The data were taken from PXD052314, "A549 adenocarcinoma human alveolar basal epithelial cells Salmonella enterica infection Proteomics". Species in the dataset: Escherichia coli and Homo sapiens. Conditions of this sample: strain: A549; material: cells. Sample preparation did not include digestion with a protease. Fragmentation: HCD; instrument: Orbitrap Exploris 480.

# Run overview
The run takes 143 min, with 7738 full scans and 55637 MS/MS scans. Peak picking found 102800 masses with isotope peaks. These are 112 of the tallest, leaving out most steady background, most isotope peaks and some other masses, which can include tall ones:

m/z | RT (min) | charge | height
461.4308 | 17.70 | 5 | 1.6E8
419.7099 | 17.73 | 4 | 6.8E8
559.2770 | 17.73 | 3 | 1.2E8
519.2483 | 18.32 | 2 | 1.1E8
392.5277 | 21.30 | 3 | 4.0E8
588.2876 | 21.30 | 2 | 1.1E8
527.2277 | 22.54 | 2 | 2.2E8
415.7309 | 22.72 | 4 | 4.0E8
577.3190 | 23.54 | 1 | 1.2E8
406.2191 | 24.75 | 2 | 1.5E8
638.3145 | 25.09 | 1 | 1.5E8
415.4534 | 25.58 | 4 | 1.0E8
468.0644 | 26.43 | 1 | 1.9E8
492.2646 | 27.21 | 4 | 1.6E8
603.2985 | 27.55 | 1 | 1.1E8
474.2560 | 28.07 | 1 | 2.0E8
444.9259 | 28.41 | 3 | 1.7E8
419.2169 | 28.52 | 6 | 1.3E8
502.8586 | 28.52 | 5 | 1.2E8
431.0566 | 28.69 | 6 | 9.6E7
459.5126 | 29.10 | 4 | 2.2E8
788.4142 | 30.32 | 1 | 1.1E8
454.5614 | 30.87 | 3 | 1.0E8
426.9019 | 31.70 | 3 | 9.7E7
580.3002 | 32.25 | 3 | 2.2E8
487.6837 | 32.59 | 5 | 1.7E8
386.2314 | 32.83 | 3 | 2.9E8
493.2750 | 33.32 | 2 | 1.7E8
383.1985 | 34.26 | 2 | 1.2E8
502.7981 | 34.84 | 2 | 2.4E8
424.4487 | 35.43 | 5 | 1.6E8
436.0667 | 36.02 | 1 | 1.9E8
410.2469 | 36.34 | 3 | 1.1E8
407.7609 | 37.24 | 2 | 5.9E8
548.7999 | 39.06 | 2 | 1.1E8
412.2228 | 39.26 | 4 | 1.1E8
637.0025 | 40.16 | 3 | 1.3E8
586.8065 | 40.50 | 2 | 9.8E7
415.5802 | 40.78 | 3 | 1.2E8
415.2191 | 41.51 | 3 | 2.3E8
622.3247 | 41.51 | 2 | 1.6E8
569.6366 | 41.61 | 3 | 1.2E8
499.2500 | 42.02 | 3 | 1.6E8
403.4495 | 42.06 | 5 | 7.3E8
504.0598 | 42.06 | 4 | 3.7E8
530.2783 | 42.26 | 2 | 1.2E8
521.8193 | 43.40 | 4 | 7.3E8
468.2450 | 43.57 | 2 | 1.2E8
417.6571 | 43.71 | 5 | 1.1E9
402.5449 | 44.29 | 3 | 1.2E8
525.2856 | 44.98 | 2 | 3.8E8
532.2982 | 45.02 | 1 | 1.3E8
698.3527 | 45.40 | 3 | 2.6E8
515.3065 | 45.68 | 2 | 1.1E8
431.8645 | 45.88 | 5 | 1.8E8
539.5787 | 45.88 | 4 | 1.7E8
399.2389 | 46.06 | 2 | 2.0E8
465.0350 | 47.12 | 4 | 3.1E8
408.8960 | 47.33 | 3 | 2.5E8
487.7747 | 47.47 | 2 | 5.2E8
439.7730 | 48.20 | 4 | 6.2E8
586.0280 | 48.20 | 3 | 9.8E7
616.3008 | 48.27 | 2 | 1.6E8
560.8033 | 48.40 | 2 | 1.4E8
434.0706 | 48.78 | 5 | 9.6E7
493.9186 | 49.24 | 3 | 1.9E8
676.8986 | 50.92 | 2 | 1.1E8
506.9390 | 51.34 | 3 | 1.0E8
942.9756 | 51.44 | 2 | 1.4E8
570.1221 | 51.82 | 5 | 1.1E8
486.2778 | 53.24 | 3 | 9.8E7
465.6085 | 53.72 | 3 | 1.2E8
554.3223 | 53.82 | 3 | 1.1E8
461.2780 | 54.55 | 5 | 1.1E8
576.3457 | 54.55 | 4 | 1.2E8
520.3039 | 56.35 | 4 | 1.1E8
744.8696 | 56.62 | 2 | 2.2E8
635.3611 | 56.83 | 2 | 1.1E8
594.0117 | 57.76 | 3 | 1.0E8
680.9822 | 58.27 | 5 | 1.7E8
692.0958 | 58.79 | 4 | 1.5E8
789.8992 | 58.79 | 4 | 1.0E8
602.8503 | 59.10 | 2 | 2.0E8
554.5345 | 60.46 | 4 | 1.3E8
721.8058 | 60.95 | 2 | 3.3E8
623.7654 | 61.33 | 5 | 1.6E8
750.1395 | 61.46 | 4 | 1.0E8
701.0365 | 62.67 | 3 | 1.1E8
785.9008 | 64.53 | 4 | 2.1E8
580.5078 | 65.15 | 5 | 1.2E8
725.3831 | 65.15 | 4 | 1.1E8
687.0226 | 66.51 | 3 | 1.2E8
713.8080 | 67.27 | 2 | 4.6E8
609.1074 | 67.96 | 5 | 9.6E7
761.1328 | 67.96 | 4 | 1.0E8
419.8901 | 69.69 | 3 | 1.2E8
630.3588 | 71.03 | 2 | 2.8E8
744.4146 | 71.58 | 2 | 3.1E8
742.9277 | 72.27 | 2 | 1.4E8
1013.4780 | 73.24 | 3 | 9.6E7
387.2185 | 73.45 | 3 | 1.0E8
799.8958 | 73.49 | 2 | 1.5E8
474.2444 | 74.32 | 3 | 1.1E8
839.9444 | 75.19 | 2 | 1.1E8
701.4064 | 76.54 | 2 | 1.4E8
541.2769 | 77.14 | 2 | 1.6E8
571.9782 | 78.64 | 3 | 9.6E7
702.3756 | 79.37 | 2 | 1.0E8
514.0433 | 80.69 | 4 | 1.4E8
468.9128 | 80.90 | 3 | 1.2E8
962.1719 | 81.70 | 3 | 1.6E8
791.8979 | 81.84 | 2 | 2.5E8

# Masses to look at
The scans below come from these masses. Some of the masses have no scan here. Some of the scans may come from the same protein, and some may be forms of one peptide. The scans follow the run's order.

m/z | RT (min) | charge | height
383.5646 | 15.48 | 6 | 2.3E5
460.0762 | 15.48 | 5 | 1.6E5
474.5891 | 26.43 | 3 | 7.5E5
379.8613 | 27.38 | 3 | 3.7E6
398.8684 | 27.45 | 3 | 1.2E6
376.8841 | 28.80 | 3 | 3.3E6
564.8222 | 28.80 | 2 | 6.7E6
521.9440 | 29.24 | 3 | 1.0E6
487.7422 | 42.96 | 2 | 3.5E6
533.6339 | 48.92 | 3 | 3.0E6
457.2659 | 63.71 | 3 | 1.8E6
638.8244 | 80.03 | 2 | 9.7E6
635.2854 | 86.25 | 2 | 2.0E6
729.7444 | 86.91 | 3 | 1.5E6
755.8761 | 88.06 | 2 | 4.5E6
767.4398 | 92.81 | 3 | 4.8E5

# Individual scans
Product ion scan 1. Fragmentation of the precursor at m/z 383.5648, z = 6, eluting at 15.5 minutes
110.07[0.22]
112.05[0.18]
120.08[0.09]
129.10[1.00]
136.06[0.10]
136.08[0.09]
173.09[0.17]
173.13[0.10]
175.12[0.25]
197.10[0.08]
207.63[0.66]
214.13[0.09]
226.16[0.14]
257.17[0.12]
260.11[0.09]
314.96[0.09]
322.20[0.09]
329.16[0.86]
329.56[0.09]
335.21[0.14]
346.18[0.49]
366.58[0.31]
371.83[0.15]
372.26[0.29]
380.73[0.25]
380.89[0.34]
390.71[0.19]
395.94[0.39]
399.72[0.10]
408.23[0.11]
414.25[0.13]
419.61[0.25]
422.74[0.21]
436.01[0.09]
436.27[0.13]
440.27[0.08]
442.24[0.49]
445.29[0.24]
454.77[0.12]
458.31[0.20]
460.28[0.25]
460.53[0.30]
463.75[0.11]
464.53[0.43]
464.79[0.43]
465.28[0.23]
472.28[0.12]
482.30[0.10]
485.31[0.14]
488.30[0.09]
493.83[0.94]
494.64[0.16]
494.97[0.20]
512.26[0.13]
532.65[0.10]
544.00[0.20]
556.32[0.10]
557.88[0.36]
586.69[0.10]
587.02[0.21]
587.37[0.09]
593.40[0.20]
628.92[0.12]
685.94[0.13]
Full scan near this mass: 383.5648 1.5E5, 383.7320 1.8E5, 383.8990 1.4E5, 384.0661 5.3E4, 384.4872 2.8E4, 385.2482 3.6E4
Call: GRDIPKMQNAAKASRKKLKR, probability 99%
Fragment matches:
175.12,y1
197.10,b2-NH3
214.13,b2
226.16,int(PK)
260.11,int(MQ)
329.16,b3
329.56,y8 3+
372.26,y9 3+
380.73,precursor-NH3 6+
380.89,precursor-NH3 6+ M+1
390.71,b7-H2O 2+
395.94,y10 3+
399.72,b7 2+
414.25,a4
419.61,y11 3+
442.24,b4
458.31,y7 2+
463.75,b8 2+
493.83,y8 2+
512.26,b9-NH3 2+
544.00,y14 3+
557.88,y9 2+
586.69,y15 3+
587.02,y15 3+ M+1
593.40,y10 2+
628.92,y11 2+
685.94,y12 2+

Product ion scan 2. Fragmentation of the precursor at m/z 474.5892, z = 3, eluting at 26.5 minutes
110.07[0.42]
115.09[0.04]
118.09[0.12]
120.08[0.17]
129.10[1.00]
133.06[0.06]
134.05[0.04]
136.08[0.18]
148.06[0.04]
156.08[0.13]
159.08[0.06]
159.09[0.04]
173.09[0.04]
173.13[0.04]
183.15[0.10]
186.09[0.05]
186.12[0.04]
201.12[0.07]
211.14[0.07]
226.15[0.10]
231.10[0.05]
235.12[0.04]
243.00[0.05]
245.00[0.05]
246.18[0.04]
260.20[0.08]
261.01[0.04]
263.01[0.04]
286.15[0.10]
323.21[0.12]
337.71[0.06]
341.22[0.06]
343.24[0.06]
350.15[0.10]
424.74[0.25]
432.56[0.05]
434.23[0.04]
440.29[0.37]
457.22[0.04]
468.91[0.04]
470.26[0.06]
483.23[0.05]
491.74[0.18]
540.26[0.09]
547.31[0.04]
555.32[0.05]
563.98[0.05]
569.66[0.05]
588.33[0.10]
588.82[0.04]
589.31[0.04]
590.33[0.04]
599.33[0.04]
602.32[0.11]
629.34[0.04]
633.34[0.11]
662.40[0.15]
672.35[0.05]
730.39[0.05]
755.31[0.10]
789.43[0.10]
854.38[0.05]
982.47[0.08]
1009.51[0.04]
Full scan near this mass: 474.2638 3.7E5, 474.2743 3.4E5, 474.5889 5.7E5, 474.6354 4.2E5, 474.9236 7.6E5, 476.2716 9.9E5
Call: KVGQGYPHDPPKV, probability 99%
Fragment matches:
110.07,imm. H
118.09,y1
136.08,imm. Y
211.14,b2-NH3
246.18,y2
323.21,int(PPK)
343.24,y3
350.15,int(PHD)
434.23,b8 2+
440.29,y4
468.91,precursor-NH3 3+
483.23,b9-NH3 2+
491.74,b9 2+
540.26,b10 2+
555.32,y5
633.34,b6
730.39,b7
789.43,y7
982.47,b9
1009.51,y9

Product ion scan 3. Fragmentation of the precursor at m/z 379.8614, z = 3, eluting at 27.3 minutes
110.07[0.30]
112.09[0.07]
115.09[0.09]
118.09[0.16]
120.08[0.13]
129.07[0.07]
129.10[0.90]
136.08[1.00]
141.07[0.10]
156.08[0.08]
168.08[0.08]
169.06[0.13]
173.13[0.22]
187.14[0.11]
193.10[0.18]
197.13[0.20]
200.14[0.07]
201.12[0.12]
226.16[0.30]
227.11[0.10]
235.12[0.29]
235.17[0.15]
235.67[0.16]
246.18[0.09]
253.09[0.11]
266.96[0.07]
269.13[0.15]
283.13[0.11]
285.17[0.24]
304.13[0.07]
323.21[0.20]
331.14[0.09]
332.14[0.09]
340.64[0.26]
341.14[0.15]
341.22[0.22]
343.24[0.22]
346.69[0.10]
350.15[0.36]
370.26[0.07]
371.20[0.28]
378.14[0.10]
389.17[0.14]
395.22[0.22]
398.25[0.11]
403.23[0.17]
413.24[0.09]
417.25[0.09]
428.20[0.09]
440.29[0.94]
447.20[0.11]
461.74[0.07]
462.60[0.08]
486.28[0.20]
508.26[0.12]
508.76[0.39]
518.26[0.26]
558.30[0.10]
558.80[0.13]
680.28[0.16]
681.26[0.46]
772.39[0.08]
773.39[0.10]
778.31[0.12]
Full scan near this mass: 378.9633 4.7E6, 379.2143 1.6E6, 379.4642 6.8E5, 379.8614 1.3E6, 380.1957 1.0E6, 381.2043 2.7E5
Relative to scan 2, the neutral mass is about 284.18 Da lighter. The peaks in common include scan 2's y1, y2, y3 and y4.
Call: QGYPHDPPKV, probability 99%
Fragment matches:
110.07,imm. H
118.09,y1
136.08,imm. Y
168.08,b2-H2O
169.06,b2-NH3
246.18,y2
283.13,b5-H2O 2+
323.21,int(PPK)
331.14,b3-H2O
340.64,b6-H2O 2+
341.14,b6-NH3 2+
343.24,y3
346.69,y6 2+
350.15,int(PHD)
389.17,b7-H2O 2+
395.22,y7 2+
428.20,b4-H2O
440.29,y4
447.20,int(PHDP)
680.28,b6-H2O
681.26,b6-NH3
778.31,b7-NH3

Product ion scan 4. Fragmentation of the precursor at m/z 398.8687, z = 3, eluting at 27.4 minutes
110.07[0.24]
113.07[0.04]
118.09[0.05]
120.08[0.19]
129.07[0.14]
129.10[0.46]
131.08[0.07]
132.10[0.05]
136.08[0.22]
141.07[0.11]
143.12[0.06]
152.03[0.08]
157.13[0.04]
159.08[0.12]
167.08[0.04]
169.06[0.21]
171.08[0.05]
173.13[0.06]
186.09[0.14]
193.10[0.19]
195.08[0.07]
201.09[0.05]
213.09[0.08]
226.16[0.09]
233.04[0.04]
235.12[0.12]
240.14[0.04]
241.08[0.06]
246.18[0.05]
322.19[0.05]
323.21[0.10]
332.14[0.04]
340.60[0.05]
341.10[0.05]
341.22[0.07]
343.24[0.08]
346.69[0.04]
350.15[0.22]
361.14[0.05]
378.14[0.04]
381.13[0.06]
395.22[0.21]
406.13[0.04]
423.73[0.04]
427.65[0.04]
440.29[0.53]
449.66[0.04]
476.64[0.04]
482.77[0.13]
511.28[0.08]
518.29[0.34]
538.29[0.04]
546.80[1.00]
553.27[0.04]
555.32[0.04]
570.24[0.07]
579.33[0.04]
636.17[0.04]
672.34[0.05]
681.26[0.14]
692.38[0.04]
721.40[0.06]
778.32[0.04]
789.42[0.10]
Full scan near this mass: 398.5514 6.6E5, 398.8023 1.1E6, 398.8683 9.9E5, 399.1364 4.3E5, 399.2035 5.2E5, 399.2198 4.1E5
Compared with scan 3, the neutral mass is about 57.02 Da heavier. Recurring here: scan 3's y1, y2, y3, y4, y6 2+ and y7 2+.
Call: GQGYPHDPPKV, probability 99%
Fragment matches:
110.07,imm. H
118.09,y1
136.08,imm. Y
169.06,b2-NH3
186.09,b2
246.18,y2
323.21,int(PPK)
343.24,y3
346.69,y6 2+
350.15,int(PHD)
395.22,y7 2+
440.29,y4
538.29,y5-NH3
555.32,y5
672.34,int(PHDPPK)
692.38,y6
789.42,y7

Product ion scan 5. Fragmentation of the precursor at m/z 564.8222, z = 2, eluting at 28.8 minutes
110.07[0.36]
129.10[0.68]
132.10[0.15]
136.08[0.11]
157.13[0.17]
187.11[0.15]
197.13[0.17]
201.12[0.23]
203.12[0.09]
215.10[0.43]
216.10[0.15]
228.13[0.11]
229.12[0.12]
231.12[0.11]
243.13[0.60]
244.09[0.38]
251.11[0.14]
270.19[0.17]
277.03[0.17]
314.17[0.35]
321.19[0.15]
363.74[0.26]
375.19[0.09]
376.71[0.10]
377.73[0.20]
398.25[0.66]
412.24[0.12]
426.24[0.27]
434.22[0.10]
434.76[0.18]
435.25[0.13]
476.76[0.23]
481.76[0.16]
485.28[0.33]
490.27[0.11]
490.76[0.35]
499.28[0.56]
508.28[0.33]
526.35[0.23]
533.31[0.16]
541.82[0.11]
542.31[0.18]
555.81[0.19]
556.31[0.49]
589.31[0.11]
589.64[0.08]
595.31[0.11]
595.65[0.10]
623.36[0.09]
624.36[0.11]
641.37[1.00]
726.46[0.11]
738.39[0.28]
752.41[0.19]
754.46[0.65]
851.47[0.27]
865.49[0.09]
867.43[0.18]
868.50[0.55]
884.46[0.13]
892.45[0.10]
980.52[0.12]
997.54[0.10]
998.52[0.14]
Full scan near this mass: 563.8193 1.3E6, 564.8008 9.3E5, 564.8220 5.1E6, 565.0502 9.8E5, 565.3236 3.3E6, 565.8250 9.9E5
Call: RIQKDINEL, probability 99%
Fragment matches:
132.10,y1
201.12,int(DI-CO)
216.10,int(NE-CO)
228.13,int(IN)
229.12,int(DI)
243.13,y2-H2O
244.09,int(NE)
270.19,b2
321.19,b5 2+
375.19,y3
377.73,b6 2+
398.25,b3
426.24,b7-NH3 2+
434.76,b7 2+
490.27,b8-H2O 2+
490.76,b8-NH3 2+
499.28,b8 2+
526.35,b4
555.81,precursor-H2O 2+
556.31,precursor-NH3 2+
623.36,b5-H2O
641.37,b5
726.46,a6
754.46,b6
851.47,b7-NH3
868.50,b7
980.52,b8-NH3
997.54,b8

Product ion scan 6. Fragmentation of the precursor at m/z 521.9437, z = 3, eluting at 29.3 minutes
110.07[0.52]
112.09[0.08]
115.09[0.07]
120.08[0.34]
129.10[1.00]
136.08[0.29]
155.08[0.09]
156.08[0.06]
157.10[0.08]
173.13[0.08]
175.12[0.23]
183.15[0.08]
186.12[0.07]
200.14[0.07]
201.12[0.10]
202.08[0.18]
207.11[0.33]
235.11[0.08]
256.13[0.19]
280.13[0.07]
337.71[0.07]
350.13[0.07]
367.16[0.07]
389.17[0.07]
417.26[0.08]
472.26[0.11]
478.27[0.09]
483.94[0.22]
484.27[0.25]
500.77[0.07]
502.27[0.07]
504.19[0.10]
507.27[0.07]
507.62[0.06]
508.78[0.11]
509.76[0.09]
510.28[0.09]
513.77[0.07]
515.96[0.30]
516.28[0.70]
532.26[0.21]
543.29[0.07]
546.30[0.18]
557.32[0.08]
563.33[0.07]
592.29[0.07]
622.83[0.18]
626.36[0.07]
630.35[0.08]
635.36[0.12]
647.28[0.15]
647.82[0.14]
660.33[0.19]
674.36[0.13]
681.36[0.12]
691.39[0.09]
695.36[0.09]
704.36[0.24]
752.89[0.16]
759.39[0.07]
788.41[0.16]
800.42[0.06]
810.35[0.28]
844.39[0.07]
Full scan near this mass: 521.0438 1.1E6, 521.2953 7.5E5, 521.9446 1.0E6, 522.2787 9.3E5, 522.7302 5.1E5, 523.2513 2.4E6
Call: RLFEQNVQRSMR, probability 99%
Fragment matches:
112.09,imm. R-NH3
120.08,imm. F
175.12,y1
417.26,b3
509.76,y8 2+
532.26,y4-NH3
546.30,b4
647.82,y10 2+
660.33,y5-NH3
674.36,b5
695.36,b11 2+
704.36,y11 2+
759.39,y6-NH3
788.41,b6

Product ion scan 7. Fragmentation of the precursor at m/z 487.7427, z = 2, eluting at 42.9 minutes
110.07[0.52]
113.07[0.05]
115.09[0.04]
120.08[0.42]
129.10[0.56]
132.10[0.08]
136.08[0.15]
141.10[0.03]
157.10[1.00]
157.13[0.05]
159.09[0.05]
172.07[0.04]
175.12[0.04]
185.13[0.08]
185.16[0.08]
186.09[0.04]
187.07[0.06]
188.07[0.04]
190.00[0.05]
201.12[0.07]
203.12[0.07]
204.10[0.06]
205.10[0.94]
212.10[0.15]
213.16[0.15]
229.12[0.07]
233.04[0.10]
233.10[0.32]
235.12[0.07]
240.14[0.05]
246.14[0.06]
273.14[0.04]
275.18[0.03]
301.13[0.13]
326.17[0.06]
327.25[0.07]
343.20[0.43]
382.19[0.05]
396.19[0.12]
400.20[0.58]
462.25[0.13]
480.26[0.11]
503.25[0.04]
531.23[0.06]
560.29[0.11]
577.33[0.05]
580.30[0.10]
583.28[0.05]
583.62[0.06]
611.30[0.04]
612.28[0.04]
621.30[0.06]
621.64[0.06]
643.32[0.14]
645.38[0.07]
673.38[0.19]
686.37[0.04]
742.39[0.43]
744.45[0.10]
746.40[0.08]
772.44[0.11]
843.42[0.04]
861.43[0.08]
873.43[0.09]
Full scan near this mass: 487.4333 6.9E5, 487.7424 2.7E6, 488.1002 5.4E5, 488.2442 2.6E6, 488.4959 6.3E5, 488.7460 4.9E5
Call: TMVYHPNI, probability 99%
Fragment matches:
110.07,imm. H
132.10,y1
136.08,imm. Y
205.10,a2
229.12,y2-NH3
233.10,b2
246.14,y2
326.17,y3-NH3
343.20,y3
400.20,int(VYH)
462.25,y4-H2O
480.26,y4
643.32,y5
742.39,y6
873.43,y7

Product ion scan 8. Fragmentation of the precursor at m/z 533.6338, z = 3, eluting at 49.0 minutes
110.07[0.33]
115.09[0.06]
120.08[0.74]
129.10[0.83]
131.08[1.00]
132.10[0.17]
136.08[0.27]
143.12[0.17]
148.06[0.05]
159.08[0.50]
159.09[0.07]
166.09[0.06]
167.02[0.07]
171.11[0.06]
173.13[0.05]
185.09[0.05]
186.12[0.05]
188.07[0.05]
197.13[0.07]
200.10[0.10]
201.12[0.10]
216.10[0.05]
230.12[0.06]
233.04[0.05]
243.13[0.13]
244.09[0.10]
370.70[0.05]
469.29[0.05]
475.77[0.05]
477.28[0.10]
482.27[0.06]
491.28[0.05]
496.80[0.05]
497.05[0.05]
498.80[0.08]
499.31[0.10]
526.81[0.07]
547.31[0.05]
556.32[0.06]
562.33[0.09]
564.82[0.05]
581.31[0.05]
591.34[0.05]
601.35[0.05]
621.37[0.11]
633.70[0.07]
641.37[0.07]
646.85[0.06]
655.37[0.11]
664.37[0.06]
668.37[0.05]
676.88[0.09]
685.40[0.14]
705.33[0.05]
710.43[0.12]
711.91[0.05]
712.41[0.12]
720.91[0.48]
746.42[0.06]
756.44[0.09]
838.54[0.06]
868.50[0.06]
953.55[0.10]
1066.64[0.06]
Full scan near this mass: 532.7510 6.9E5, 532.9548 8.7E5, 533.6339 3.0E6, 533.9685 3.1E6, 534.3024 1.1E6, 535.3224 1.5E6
Relative to scan 5, this peptide measures about 470.25 Da heavier. Recurring here: that scan's y1. Moved by the same mass, divided by the ion's charge: that scan's b3 to 868.50 (b8 here), b5 2+ to 556.32 (b10 2+ here).
Call: SAAQLRIQKDINEL, probability 99%
Fragment matches:
131.08,a2
132.10,y1
159.08,b2
230.12,b3
243.13,y2-H2O
469.29,int(AQLR)
498.80,b9 2+
499.31,b9 2+ M+1
547.31,b10-H2O 2+
556.32,b10 2+
564.82,y9 2+
621.37,y10 2+
676.88,y11-NH3 2+
685.40,y11 2+
711.91,y12-H2O 2+
712.41,y12-NH3 2+
720.91,y12 2+
756.44,y13 2+
868.50,b8

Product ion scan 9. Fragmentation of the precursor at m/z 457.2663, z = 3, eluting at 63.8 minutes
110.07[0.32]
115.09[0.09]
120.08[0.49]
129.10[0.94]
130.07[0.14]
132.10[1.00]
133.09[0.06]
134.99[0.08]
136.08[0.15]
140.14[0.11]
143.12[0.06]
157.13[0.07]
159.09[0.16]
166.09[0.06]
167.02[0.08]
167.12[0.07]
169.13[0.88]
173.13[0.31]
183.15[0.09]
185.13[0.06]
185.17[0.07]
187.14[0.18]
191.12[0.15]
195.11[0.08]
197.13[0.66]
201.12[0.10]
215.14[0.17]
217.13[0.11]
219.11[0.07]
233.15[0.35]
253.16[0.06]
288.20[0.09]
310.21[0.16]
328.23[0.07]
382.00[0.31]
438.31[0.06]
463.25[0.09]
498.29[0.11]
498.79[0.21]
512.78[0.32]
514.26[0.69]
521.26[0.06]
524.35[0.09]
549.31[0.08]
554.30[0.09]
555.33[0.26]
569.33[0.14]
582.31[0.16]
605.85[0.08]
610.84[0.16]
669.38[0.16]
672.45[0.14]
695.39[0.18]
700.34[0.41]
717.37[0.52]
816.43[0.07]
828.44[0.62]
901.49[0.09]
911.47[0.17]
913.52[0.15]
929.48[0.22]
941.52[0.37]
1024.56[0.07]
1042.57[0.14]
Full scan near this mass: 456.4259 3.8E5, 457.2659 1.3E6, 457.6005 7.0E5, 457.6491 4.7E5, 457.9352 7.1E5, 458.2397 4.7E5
Call: LREDWKPVLTI, probability 99%
Fragment matches:
132.10,y1
159.09,imm. W
191.12,b3-H2O 2+
215.14,y2-H2O
233.15,y2
253.16,b2-NH3
310.21,int(PVL)
328.23,y3-H2O
438.31,int(KPVL)
463.25,b7 2+
512.78,b8 2+
514.26,b4
524.35,y5-H2O
569.33,b9 2+
610.84,b10-H2O 2+
700.34,b5
828.44,b6
1024.56,b8

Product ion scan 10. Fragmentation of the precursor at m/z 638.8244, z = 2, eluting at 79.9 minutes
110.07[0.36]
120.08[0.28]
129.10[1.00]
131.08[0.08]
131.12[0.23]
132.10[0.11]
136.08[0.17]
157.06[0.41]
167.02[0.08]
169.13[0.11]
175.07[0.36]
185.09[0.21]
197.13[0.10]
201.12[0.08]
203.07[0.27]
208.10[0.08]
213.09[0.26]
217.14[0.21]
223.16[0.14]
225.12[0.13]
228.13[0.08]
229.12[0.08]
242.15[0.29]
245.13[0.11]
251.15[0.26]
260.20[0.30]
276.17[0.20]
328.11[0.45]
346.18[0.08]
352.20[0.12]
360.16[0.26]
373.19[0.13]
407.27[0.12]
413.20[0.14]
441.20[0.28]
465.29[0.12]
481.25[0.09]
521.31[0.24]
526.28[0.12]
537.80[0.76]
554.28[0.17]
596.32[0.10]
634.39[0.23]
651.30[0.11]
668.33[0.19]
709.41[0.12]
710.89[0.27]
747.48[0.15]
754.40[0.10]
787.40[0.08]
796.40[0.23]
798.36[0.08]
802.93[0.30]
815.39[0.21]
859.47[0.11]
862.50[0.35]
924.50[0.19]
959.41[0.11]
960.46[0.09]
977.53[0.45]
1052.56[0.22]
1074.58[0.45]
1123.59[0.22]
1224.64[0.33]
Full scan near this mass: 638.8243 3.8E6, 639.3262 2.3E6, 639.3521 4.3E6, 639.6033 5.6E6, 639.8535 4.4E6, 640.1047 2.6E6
Call: SDPDDLLNFKL, probability 99%
Fragment matches:
120.08,imm. F
132.10,y1
175.07,a2
203.07,b2
260.20,y2
328.11,int(DPD)
407.27,y3
441.20,int(PDDL)
521.31,y4
537.80,y9 2+
554.28,int(PDDLL)
634.39,y5
668.33,int(PDDLLN)
747.48,y6
862.50,y7
977.53,y8
1074.58,y9
Probably co-isolated: LQMITIHLPSPVTAQKYRCELL (4+), giving b2 242.15, b3 373.19, y6 796.40, y7 924.50, y8 1052.56, y9 1123.59, y10 1224.64

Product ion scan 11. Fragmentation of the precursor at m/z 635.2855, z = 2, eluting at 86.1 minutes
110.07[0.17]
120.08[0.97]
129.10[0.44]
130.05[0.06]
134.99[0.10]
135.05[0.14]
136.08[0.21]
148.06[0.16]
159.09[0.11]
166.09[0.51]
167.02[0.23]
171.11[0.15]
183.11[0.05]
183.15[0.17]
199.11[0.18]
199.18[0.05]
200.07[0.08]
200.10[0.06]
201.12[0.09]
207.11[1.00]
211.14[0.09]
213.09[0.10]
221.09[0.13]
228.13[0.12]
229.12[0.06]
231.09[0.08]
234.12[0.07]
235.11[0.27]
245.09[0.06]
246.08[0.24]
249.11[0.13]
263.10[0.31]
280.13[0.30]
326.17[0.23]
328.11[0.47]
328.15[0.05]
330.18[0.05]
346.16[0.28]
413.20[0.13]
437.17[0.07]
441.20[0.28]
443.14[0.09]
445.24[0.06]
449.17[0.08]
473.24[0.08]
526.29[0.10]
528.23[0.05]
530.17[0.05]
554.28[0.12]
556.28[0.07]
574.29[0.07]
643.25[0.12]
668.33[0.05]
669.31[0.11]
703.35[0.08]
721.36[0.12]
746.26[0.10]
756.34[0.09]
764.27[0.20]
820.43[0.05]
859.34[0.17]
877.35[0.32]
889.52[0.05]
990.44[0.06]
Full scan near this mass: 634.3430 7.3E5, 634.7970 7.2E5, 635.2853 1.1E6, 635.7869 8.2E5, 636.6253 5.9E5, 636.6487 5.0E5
Call: SFSDPDDLLNF, probability 99%
Fragment matches:
120.08,imm. F
166.09,y1
207.11,a2
235.11,b2
263.10,y2-NH3
280.13,y2
328.11,int(DPD)
437.17,b4
441.20,int(PDDL)
443.14,int(DPDD)
554.28,int(PDDLL)
668.33,int(PDDLLN)
746.26,b7-H2O
764.27,b7
859.34,b8-H2O
877.35,b8
990.44,b9

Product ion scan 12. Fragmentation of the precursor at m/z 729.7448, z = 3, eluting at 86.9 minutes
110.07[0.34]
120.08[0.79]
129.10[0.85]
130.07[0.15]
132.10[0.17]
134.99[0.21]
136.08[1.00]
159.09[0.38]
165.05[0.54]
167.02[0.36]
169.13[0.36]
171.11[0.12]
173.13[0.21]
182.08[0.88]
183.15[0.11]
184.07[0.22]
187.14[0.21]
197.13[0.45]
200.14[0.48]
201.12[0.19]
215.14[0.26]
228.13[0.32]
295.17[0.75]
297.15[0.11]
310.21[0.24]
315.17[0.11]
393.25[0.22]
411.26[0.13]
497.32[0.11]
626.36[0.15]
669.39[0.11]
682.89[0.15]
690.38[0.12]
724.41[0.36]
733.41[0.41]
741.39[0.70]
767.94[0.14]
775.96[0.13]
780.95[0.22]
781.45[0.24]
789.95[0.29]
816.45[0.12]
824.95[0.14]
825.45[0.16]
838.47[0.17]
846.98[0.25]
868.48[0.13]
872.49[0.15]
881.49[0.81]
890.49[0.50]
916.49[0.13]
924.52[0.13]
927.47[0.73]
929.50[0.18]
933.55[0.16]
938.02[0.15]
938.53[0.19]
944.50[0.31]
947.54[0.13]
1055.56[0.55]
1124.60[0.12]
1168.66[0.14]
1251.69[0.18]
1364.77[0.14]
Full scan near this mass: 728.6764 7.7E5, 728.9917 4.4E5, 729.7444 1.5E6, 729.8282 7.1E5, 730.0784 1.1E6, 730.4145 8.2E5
Call: NILREDWKPVLTINSIIY, probability 99%
Fragment matches:
136.08,imm. Y
159.09,imm. W
169.13,int(PV-CO)
173.13,int(SI-CO)
182.08,y1
187.14,int(LT-CO)
197.13,int(PV)
200.14,a2
201.12,int(SI)
215.14,int(LT)
228.13,b2
295.17,y2
297.15,int(INS-H2O)
310.21,int(PVL)
315.17,int(INS)
411.26,int(PVLT)
497.32,b4
626.36,b5
682.89,b11 2+
724.41,b12-H2O 2+
733.41,b12 2+
741.39,b6
780.95,b13-H2O 2+
781.45,b13-H2O 2+ M+1
789.95,b13 2+
846.98,b14 2+
881.49,b15-H2O 2+
890.49,b15 2+
927.47,b7
938.02,b16-H2O 2+
938.53,b16-NH3 2+
1055.56,b8
1251.69,b10
1364.77,b11

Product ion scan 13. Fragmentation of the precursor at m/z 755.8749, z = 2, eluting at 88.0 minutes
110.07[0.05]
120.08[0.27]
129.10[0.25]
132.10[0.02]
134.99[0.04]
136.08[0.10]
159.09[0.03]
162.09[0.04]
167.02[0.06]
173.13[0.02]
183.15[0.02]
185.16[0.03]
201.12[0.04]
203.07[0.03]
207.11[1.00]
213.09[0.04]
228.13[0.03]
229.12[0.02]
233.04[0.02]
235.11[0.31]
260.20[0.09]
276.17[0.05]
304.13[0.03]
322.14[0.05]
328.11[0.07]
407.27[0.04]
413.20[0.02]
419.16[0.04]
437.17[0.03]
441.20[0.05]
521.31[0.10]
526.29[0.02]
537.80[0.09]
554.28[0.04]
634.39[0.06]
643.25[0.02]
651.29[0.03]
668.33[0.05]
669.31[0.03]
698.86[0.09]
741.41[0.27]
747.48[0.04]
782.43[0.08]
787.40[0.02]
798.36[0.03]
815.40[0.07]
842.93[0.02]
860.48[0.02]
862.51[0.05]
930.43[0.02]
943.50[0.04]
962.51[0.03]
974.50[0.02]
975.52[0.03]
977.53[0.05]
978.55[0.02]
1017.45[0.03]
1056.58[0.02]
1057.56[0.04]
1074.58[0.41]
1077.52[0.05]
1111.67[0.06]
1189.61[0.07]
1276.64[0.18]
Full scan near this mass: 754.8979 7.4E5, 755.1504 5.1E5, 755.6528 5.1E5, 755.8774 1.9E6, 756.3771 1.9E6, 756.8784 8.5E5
Against scan 10, the neutral mass is about 234.10 Da heavier. Shared peaks include scan 10's y3, y4, y5, y6, y7, y8, y9 and y9 2+. Moved by the same mass: scan 10's b2 to 437.17 (b4 here).
Call: SFSDPDDLLNFKL, probability 99%
Fragment matches:
120.08,imm. F
132.10,y1
201.12,int(DL-CO)
203.07,int(SD)
207.11,a2
213.09,int(DP)
228.13,int(LN)
229.12,int(DL)
235.11,b2
260.20,y2
276.17,int(FK)
304.13,b3-H2O
322.14,b3
328.11,int(DPD)
407.27,y3
419.16,b4-H2O
437.17,b4
441.20,int(PDDL)
521.31,y4
537.80,y9 2+
554.28,int(PDDLL)
634.39,y5
668.33,int(PDDLLN)
747.48,y6
862.51,y7
977.53,y8
1056.58,y9-H2O
1057.56,y9-NH3
1074.58,y9
1189.61,y10
1276.64,y11

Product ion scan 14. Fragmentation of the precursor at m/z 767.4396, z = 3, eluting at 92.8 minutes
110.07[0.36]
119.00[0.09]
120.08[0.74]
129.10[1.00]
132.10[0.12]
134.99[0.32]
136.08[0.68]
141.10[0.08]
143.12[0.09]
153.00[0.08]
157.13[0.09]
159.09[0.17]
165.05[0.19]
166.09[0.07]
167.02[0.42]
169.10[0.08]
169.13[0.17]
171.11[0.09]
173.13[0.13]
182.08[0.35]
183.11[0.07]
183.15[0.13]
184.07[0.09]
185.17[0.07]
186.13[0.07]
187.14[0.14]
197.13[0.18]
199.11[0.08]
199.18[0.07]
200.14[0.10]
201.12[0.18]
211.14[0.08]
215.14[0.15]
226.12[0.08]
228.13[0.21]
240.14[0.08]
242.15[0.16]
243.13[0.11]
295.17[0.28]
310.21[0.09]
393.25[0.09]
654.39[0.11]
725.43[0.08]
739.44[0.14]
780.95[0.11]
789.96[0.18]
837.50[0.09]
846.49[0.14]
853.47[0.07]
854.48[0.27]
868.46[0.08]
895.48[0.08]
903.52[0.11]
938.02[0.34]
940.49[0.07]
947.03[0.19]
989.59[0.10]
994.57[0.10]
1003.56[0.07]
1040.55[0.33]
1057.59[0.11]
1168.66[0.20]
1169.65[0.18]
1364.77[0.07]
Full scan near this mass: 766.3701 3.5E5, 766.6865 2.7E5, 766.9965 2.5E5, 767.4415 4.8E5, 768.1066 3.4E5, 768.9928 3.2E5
Compared with scan 12, the neutral mass is about 113.08 Da heavier. Shared peaks include scan 12's y1 and y2. Moved by the same mass: scan 12's b5 to 739.44 (b6 here), b6 to 854.48 (b7 here), b7 to 1040.55 (b8 here), b8 to 1168.66 (b9 here), b10 to 1364.77 (b11 here).
Call: LNILREDWKPVLTINSIIY, probability 99%
Fragment matches:
136.08,imm. Y
159.09,imm. W
182.08,y1
200.14,a2
228.13,b2
295.17,y2
310.21,int(PVL)
739.44,b6
780.95,b13-H2O 2+
789.96,b13 2+
837.50,b14-H2O 2+
846.49,b14 2+
854.48,b7
903.52,b15 2+
938.02,b16-H2O 2+
947.03,b16 2+
994.57,b17-H2O 2+
1040.55,b8
1168.66,b9
1364.77,b11

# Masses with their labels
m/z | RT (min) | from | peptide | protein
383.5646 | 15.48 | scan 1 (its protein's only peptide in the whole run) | GRDIPKMQNAAKASRKKLKR | SUPT6H (rests on one peptide)
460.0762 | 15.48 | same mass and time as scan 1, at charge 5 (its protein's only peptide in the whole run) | GRDIPKMQNAAKASRKKLKR | SUPT6H (rests on one peptide)
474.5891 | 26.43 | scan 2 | KVGQGYPHDPPKV | UBE2M
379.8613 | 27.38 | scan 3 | QGYPHDPPKV | UBE2M
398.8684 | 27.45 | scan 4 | GQGYPHDPPKV | UBE2M
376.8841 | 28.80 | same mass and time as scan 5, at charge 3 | RIQKDINEL | UBE2M
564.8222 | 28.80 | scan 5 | RIQKDINEL | UBE2M
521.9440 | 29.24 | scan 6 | RLFEQNVQRSMR | UBE2M
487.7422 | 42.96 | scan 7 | TMVYHPNI | UBE2M
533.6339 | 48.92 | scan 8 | SAAQLRIQKDINEL | UBE2M
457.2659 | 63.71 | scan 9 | LREDWKPVLTI | UBE2M
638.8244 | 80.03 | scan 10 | SDPDDLLNFKL | UBE2M
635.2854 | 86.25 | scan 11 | SFSDPDDLLNF | UBE2M
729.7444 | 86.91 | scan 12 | NILREDWKPVLTINSIIY | UBE2M
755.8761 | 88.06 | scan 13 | SFSDPDDLLNFKL | UBE2M
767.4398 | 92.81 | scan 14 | LNILREDWKPVLTINSIIY | UBE2M

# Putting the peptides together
- Scans 2, 3, 4, 5, 6, 7, 8, 9, 10, 11, 12, 13 and 14: 13 peptides of NEDD8-conjugating enzyme Ubc12 (UBE2M, P61081). These scans cover residues 28-41, 50-62, 81-93, 97-104, 112-130 and 158-169 of its 183 residues.